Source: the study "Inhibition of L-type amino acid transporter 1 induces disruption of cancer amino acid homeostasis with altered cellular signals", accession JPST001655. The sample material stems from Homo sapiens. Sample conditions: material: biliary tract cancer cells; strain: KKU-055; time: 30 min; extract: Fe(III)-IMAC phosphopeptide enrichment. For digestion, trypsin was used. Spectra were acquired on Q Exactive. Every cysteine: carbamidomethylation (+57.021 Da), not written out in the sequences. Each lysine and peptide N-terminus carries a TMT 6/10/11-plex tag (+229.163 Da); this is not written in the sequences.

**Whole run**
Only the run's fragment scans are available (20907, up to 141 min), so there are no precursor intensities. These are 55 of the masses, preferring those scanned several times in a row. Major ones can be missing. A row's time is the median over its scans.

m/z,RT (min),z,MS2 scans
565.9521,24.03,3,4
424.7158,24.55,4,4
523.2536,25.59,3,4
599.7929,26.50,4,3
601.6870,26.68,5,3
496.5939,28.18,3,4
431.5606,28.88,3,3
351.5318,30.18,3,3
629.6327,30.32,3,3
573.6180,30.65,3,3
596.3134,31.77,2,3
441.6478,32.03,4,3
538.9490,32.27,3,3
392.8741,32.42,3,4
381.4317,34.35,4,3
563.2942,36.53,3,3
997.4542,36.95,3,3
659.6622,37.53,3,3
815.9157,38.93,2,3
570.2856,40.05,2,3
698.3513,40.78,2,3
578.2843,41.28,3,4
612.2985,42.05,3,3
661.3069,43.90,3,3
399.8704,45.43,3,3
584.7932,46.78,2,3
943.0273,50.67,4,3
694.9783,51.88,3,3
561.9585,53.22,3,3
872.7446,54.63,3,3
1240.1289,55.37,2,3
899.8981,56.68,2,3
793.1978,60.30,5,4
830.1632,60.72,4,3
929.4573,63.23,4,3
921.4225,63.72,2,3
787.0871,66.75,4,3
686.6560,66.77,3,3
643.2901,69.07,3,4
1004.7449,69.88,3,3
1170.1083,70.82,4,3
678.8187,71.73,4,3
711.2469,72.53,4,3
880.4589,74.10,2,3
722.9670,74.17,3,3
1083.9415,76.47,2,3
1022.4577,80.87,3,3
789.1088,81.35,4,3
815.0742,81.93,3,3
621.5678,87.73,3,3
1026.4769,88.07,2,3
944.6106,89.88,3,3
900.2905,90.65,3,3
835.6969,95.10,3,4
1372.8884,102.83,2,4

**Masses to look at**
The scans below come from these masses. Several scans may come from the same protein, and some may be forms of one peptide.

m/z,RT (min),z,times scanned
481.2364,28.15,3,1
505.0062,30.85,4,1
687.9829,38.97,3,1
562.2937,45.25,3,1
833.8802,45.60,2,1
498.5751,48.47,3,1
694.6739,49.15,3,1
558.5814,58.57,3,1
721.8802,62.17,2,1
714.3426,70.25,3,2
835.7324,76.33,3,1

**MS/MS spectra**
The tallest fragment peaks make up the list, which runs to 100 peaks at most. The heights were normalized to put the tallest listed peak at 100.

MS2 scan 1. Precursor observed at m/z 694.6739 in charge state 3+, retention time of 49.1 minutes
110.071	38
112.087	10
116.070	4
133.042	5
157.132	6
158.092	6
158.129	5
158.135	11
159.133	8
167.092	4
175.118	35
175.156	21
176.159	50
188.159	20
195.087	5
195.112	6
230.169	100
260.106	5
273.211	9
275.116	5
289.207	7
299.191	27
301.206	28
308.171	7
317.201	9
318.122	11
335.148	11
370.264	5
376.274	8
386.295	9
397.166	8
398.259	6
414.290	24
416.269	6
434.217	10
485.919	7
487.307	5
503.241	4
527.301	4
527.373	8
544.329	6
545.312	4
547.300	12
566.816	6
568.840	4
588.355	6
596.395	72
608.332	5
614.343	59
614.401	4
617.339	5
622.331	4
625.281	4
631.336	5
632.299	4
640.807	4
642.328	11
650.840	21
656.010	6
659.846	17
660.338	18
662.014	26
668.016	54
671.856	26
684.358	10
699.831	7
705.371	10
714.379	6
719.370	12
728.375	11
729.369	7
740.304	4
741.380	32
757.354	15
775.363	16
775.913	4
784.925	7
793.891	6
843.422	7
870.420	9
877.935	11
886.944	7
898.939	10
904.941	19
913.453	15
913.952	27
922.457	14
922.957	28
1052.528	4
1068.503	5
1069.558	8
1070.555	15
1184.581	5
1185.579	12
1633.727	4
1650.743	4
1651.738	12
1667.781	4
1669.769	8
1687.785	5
Possible peptides:
1. S(ph)VEDDKEGHLVCR (99%)
Source protein: Dual specificity protein kinase CLK3 (CLK3, P49761)
Peaks accounted for: imm(H) 110.071 | imm(R-NH3) 112.087 | imm(C(cam)) 133.042 | y1-NH3 158.092 | y1 175.118 | whole tag 230.169 | internal GHL 308.171 | y2-NH3 318.122 | y2 335.148 | b1 397.166 | b2-H3PO4 398.259 | y3 434.217 | b3-H3PO4 527.301 | internal KEG 544.329 | y4 547.300 | y8(2+) 614.343 | b7-H3PO4(2+) 622.331 | b3 625.281 | b4-H3PO4 642.328 | b8-H3PO4(2+) 650.840 | prec-H3PO4(3+) 662.014 | y9(2+) 671.856 | y5 684.358 | b8(2+) 699.831 | b9-H3PO4(2+) 719.370 | y10(2+) 729.369 | b4 740.304 | y6 741.380 | b5-H3PO4 757.354 | b10-H3PO4(2+) 775.913 | y11(2+) 793.891 | y12(2+) 843.422 | y7 870.420

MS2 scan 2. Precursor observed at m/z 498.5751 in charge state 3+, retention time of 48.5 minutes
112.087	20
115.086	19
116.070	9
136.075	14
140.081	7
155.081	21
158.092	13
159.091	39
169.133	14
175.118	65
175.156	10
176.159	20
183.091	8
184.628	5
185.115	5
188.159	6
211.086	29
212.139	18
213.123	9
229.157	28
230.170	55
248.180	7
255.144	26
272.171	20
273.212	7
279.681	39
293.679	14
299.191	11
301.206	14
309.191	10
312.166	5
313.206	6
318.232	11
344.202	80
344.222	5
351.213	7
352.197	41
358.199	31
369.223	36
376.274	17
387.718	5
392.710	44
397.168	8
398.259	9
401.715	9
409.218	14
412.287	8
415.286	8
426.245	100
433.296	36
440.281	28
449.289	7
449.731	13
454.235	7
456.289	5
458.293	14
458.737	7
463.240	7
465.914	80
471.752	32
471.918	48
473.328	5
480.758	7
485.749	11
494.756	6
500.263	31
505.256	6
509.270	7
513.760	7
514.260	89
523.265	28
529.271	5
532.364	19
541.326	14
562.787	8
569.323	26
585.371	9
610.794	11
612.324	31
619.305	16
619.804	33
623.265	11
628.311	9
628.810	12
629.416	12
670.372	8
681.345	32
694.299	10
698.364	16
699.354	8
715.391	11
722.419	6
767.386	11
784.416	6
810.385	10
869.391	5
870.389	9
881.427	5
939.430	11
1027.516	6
Possible peptides:
1. AREES(ph)WGPPR (99%)
Source protein: Eukaryotic translation initiation factor 3 subunit A (EIF3A, Q14152)
Peaks accounted for: imm(R-NH3) 112.087 | internal GP 155.081 | y1-NH3 158.092 | imm(W) 159.091 | y1 175.118 | y3(2+) 185.115 | b2(2+) 229.157 | whole tag 230.170 | y2-NH3 255.144 | y2 272.171 | a1 273.212 | b3(2+) 293.679 | b1 301.206 | y3-H2O 351.213 | y3-NH3 352.197 | b4(2+) 358.199 | y3 369.223 | b5-H3PO4(2+) 392.710 | y4-NH3 409.218 | y4 426.245 | b2-NH3 440.281 | prec-H3PO4(3+) 465.914 | b6-H3PO4(2+) 485.749 | b7-H3PO4(2+) 514.260 | b8-H3PO4(2+) 562.787 | b3-NH3 569.323 | y5 612.324 | y6-H3PO4 681.345 | b4-NH3 698.364 | b4 715.391 | b5-H3PO4 784.416 | y7-H3PO4 810.385 | y8-H3PO4 939.430 | b7-H3PO4 1027.516

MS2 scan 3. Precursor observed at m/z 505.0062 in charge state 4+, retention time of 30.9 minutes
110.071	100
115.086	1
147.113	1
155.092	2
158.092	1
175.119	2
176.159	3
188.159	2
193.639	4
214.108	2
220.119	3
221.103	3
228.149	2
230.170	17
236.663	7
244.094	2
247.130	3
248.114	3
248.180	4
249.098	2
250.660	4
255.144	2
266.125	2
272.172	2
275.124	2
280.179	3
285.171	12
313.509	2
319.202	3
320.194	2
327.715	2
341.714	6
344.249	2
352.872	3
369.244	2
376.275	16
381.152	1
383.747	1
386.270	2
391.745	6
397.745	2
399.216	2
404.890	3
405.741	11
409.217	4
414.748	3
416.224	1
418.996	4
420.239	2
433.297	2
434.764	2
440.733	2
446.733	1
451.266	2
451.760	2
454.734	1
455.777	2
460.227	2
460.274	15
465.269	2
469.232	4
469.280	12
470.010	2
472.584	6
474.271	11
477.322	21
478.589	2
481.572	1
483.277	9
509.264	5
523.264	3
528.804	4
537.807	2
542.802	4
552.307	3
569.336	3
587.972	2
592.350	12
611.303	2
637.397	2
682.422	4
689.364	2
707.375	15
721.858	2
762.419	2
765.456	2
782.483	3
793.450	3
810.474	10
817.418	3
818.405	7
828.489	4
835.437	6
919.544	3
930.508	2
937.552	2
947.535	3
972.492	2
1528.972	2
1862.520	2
Possible peptides:
1. RNS(ph)LQHHQDDTK (99%)
Source protein: Centrosomal protein of 128 kDa (CEP128, Q6ZU80)
Peaks accounted for: imm(H) 110.071 | b1(2+) 193.639 | whole tag 230.170 | internal QD 244.094 | internal HH-CO 247.130 | b2(2+) 250.660 | internal QH 266.125 | internal HH 275.124 | b3-H3PO4(2+) 285.171 | b4-H3PO4(2+) 341.714 | y1 376.275 | internal HQD 381.152 | b1 386.270 | b5-H3PO4(2+) 405.741 | y5-H2O(2+) 409.217 | b5(2+) 454.734 | b6-H3PO4(2+) 474.271 | y2 477.322 | b6(2+) 523.264 | b7-H3PO4(2+) 542.802 | b3-H3PO4 569.336 | y3 592.350 | b4-H3PO4 682.422 | y4-H2O 689.364 | y4 707.375 | b10-H3PO4(2+) 721.858 | b5-H3PO4 810.474 | y5-H2O 817.418 | y5-NH3 818.405 | y5 835.437 | b6-H3PO4 947.535 | y6 972.492

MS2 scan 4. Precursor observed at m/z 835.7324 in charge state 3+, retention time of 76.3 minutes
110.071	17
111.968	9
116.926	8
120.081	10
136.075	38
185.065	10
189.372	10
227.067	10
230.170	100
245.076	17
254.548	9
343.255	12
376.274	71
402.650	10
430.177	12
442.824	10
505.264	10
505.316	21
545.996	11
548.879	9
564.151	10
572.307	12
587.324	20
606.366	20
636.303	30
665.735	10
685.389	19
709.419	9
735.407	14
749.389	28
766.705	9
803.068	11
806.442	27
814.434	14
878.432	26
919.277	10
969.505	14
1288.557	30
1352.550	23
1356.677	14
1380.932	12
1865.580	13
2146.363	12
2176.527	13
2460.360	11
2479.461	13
Possible peptides:
1. M(ox)QMLEDEDDLAYAETEK (95%)
Source protein: Cytoplasmic dynein 1 heavy chain 1 (DYNC1H1, Q14204)
Peaks accounted for: imm(Y) 136.075 | whole tag 230.170 | y1 376.274 | b2 505.264 | y2 505.316 | b3-CH4SO 572.307 | y3 606.366 | b3 636.303 | b4-CH4SO 685.389 | y4 735.407 | b4 749.389 | y5 806.442 | b5-CH4SO 814.434 | b5 878.432 | y6 969.505 | b9-CH4SO 1288.557 | b9 1352.550

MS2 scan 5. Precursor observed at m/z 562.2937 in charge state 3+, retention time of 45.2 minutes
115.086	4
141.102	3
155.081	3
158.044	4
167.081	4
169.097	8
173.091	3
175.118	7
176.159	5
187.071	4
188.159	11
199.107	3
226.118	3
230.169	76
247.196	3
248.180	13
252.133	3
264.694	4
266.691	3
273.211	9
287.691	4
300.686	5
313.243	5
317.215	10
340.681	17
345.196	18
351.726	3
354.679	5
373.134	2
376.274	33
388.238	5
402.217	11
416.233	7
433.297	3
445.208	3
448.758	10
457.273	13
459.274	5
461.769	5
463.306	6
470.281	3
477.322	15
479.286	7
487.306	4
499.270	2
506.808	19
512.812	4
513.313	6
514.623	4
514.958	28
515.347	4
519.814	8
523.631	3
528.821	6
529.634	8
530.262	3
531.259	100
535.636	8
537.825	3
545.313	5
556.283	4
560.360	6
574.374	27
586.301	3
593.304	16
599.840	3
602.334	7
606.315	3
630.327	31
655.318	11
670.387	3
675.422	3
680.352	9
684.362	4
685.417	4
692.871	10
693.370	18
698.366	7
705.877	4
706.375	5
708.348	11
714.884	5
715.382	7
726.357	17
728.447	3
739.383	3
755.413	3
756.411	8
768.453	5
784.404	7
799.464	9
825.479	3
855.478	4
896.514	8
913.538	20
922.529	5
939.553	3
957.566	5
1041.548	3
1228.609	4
Possible peptides:
1. DADVPGTS(ph)TRK (85%)
2. DADVPGTST(ph)RK (10%)
Source protein: PH-interacting protein (PHIP, Q8WWQ0)
Fragments explained for the first candidate: whole tag 230.169 | y2(2+) 266.691 | y3(2+) 317.215 | b1 345.196 | y4-H3PO4(2+) 351.726 | y1 376.274 | a2 388.238 | b2 416.233 | y7-H3PO4(2+) 479.286 | y2-NH3 515.347 | y8-H3PO4(2+) 528.821 | prec-H3PO4(3+) 529.634 | b3 531.259 | prec-H2O(3+) 556.283 | a4 602.334 | b10-H3PO4(2+) 606.315 | b4 630.327 | a6 756.411 | b6 784.404 | y7-H3PO4 957.566

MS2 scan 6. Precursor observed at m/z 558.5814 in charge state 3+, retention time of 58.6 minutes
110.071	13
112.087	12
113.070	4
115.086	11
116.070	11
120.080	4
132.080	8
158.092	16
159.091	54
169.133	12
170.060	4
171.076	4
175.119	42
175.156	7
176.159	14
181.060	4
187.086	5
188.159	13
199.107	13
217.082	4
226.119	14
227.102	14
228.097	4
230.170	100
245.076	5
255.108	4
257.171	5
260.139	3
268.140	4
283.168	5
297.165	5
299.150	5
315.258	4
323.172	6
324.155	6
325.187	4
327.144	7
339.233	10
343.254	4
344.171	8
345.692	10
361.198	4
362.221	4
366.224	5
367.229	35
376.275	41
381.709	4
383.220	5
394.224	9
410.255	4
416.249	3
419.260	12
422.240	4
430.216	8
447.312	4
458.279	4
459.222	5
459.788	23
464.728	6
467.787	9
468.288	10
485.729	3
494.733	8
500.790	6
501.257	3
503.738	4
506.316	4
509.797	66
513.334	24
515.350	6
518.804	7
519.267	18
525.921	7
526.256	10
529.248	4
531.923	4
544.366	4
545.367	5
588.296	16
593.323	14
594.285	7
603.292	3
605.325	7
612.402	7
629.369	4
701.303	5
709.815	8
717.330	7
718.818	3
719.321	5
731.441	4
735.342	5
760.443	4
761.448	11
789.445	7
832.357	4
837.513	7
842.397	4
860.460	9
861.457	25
Possible peptides:
1. WGDRDS(ph)EGTWR (99%)
Source protein: Eukaryotic translation initiation factor 3 subunit A (EIF3A, Q14152)
Peaks accounted for: imm(R-NH3) 112.087 | y1-NH3 158.092 | imm(W) 159.091 | y1 175.119 | whole tag 230.170 | y4(2+) 260.139 | y2-NH3 344.171 | y2 361.198 | b1 416.249 | b5(2+) 430.216 | b6-H3PO4(2+) 464.728 | y8-H3PO4(2+) 494.733 | y4-H2O 501.257 | y4 519.267 | prec-H3PO4(3+) 525.921 | prec-H3PO4(3+) iso1 526.256 | b7-H3PO4(2+) 529.248 | b3 588.296 | y6-H3PO4 717.330 | y7-H3PO4 832.357 | b5-NH3 842.397

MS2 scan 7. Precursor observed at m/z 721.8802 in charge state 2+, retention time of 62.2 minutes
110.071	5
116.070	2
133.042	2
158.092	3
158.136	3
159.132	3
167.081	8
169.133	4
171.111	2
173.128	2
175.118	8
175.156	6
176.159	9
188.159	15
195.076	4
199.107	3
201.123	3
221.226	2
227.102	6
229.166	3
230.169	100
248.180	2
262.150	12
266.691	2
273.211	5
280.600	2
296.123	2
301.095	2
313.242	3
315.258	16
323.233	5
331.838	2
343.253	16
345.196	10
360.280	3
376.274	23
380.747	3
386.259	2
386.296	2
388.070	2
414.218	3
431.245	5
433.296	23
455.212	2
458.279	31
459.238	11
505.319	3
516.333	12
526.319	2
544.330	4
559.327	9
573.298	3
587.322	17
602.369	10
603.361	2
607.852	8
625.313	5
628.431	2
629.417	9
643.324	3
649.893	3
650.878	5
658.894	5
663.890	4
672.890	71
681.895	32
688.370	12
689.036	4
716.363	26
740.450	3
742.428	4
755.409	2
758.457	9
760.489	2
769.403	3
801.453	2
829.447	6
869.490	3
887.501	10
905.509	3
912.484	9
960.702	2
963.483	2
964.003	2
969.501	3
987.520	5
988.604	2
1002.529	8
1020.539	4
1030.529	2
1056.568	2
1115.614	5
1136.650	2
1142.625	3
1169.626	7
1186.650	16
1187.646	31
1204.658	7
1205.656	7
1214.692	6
Possible peptides:
1. IDEELT(ph)GK (99%)
Source protein: Nuclear pore complex protein Nup85 (NUP85, Q9BW27)
Peaks accounted for: whole tag 230.169 | a1 315.258 | b1 343.253 | y1 376.274 | y2 433.296 | b2 458.279 | y3-H3PO4 516.333 | a3 559.327 | b3 587.322 | y4-H3PO4 629.417 | prec-H3PO4(2+) 672.890 | a4 688.370 | b4 716.363 | y5-H3PO4 758.457 | a5 801.453 | b5 829.447 | y6-H3PO4 887.501 | b6-H3PO4 912.484 | b7-H3PO4 969.501 | y7-H3PO4 1002.529

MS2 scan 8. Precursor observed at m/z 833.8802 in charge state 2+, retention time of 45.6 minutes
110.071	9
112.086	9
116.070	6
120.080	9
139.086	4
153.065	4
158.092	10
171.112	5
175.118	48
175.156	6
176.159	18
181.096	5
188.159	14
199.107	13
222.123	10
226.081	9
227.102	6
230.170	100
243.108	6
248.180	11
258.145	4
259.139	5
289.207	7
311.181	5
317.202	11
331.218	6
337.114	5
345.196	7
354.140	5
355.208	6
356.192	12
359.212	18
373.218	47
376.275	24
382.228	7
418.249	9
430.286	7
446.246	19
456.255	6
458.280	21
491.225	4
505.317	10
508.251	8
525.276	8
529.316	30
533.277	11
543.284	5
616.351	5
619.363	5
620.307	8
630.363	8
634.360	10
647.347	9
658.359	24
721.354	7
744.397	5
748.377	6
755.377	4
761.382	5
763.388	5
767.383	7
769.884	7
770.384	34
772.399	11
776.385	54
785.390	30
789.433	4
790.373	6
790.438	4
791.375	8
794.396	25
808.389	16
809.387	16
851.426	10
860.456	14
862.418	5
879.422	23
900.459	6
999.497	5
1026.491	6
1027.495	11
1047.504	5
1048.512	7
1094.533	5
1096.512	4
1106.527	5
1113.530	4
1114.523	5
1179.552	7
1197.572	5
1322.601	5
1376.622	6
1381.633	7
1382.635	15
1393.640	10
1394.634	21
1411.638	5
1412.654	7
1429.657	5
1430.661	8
Possible peptides:
1. SESSTSAFST(ph)PTR (98%)
Source protein: PH-interacting protein (PHIP, Q8WWQ0)
Peaks accounted for: imm(R-NH3) 112.086 | imm(F) 120.080 | y1-NH3 158.092 | y1 175.118 | whole tag 230.170 | y2-NH3 259.139 | a1 289.207 | b1 317.202 | y3-H2O 355.208 | y3-NH3 356.192 | y3 373.218 | a2 418.249 | b2 446.246 | y4-H3PO4 456.255 | b3 533.277 | y5-H3PO4 543.284 | b4 620.307 | b5 721.354 | b6-H2O 790.373 | b6 808.389 | b6 iso1 809.387 | a7 851.426 | b7 879.422 | b8 1026.491 | b9 1113.530

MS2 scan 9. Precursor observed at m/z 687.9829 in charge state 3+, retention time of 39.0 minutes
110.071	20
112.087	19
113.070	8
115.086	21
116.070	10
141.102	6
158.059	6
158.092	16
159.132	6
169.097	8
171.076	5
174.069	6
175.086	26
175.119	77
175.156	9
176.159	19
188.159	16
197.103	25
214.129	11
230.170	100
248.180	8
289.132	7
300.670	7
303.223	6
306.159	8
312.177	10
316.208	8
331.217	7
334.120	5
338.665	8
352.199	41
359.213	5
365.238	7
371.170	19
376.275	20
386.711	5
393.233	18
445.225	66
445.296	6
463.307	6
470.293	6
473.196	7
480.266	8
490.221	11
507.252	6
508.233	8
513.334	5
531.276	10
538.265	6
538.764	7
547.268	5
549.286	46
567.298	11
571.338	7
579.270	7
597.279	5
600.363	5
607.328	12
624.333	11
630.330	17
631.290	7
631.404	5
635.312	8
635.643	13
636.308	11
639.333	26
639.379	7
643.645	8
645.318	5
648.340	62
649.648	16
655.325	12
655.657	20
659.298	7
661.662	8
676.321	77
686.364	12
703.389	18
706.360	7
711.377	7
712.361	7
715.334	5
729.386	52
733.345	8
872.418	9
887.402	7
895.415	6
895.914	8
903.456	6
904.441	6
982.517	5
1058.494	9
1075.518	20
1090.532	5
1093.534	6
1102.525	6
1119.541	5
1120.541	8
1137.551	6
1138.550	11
Possible peptides:
1. TRTDS(ph)TSDGRPAWM(ox)R (55%)
2. TRTDS(ph)TSDGRPAW(ox)MR (35%)
Source protein: Cytoplasmic dynein 1 heavy chain 1 (DYNC1H1, Q14204)
Fragments explained for the first candidate: imm(R-NH3) 112.087 | y1-NH3 158.092 | y1 175.119 | whole tag 230.170 | a1 303.223 | b1 331.217 | y5(2+) 338.665 | b4(2+) 352.199 | b5-H3PO4(2+) 386.711 | y7(2+) 445.225 | b2-NH3 470.293 | y3-H2O 490.221 | y3 508.233 | b8-H3PO4(2+) 538.265 | b8-H3PO4(2+) iso1 538.764 | b3-NH3 571.338 | y4 579.270 | y11-H3PO4(2+) 631.290 | prec-H3PO4(3+) 655.325 | prec-H3PO4(3+) iso1 655.657 | y5-NH3 659.298 | y5 676.321 | b4-NH3 686.364 | b4 703.389 | y7-NH3 872.418 | b8-H3PO4 1075.518

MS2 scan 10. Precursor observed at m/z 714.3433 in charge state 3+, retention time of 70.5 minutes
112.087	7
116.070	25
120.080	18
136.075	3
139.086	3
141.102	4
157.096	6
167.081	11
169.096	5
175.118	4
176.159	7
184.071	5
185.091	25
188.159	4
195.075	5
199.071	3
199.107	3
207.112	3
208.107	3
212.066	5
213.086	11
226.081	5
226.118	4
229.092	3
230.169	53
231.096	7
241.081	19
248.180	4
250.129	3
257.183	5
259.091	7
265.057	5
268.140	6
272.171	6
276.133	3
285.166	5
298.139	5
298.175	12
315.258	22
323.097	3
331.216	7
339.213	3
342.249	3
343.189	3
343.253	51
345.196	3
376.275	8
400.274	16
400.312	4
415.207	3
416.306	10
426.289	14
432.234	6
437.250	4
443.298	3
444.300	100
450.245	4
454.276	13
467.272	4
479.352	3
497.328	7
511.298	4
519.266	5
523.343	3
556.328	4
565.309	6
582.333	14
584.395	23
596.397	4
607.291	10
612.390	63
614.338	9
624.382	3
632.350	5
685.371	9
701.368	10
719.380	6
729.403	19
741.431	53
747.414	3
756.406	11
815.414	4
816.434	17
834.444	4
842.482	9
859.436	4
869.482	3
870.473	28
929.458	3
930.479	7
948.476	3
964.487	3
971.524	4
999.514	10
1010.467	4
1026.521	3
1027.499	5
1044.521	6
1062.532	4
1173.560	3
Possible peptides:
1. LTPAEEENNSFQRLS(ph)P (99%)
Source protein: Metaxin-3 (MTX3, Q5HYI7)
Peaks accounted for: imm(R-NH3) 112.087 | y1 116.070 | imm(F) 120.080 | internal PA-CO 141.102 | internal PA 169.096 | y2-H3PO4 185.091 | internal TP 199.107 | internal NN 229.092 | whole tag 230.169 | internal EE-CO 231.096 | internal EE-H2O 241.081 | internal EE 259.091 | y2-H2O 265.057 | internal FQ 276.133 | internal QR 285.166 | internal PAE 298.139 | y3-H3PO4 298.175 | a1 315.258 | b1 343.253 | a2 416.306 | b2-H2O 426.289 | internal FQR 432.234 | b2 444.300 | y4-H3PO4 454.276 | internal SFQR 519.266 | b3-H2O 523.343 | y5-H3PO4 582.333 | a4 584.395 | b4 612.390 | y6-H3PO4 729.403 | b5 741.431 | y7-H3PO4 816.434 | a6 842.482 | b6 870.473 | y8-H3PO4 930.479 | b15-H3PO4(2+) 964.487 | a7 971.524 | b7 999.514 | y9-H3PO4 1044.521 | y10-H3PO4 1173.560

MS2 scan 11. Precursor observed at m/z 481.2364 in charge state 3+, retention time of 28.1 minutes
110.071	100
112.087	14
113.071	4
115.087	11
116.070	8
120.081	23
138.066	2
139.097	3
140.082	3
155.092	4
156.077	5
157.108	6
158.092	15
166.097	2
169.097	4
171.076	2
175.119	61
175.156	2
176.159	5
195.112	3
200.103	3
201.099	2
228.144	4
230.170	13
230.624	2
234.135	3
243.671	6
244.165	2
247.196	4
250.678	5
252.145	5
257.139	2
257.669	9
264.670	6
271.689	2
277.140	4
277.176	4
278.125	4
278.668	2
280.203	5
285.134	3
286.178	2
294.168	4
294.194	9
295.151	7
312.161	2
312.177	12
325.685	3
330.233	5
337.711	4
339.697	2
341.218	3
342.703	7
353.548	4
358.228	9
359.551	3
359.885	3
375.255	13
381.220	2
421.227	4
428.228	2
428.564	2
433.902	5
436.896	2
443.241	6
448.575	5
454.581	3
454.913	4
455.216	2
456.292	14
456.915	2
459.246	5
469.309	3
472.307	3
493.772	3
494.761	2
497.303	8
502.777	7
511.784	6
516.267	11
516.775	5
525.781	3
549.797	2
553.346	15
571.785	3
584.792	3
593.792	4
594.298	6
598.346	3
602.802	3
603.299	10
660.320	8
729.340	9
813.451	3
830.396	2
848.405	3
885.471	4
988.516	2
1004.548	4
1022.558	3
Possible peptides:
1. QRTS(ph)GSGFHR (95%)
Source protein: Pre-mRNA-splicing regulator WTAP (WTAP, Q15007)
Peaks accounted for: imm(H) 110.071 | imm(R-NH3) 112.087 | imm(F) 120.081 | y1-H2O 157.108 | y1-NH3 158.092 | y1 175.119 | whole tag 230.170 | internal FH-CO 257.139 | b2(2+) 257.669 | internal FH 285.134 | y2-H2O 294.168 | y2-NH3 295.151 | y2 312.177 | a1 330.233 | b4-H3PO4(2+) 342.703 | b1 358.228 | b7-H3PO4(2+) 443.241 | prec-H3PO4(3+) 448.575 | y3 459.246 | b2-NH3 497.303 | y4 516.267 | b8-H3PO4(2+) 516.775 | b3-NH3 598.346 | y5 603.299 | y6 660.320 | y7-H3PO4 729.340 | y8-H3PO4 830.396 | b7-H3PO4 885.471

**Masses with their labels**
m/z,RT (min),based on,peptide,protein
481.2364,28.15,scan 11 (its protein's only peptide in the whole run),QRTS(ph)GSGFHR,WTAP (rests on one peptide)
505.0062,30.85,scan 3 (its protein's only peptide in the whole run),RNS(ph)LQHHQDDTK,CEP128 (rests on one peptide)
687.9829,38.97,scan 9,TRTDS(ph)TSDGRPAWM(ox)R (site uncertain),DYNC1H1
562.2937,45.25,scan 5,DADVPGTS(ph)TRK (site uncertain),PHIP
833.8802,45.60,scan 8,SESSTSAFST(ph)PTR,PHIP
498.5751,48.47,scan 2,AREES(ph)WGPPR,EIF3A
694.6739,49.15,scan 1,S(ph)VEDDKEGHLVCR,CLK3
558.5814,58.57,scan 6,WGDRDS(ph)EGTWR,EIF3A
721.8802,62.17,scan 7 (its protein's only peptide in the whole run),IDEELT(ph)GK,NUP85 (rests on one peptide)
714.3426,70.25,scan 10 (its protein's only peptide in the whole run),LTPAEEENNSFQRLS(ph)P,MTX3 (rests on one peptide)
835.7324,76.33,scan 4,M(ox)QMLEDEDDLAYAETEK,DYNC1H1

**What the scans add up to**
- Scans 2 and 6: 2 peptides of Eukaryotic translation initiation factor 3 subunit A (EIF3A, Q14152). These scans cover residues 890-900 and 1184-1193 of its 1382 residues.
- Scans 4 and 9: 2 peptides of Cytoplasmic dynein 1 heavy chain 1 (DYNC1H1, Q14204). These scans cover residues 4346-4362 and 4364-4378 of its 4646 residues.
- Scans 5 and 8: 2 peptides of PH-interacting protein (PHIP, Q8WWQ0). These scans cover residues 1289-1299 and 1471-1483 of its 1821 residues.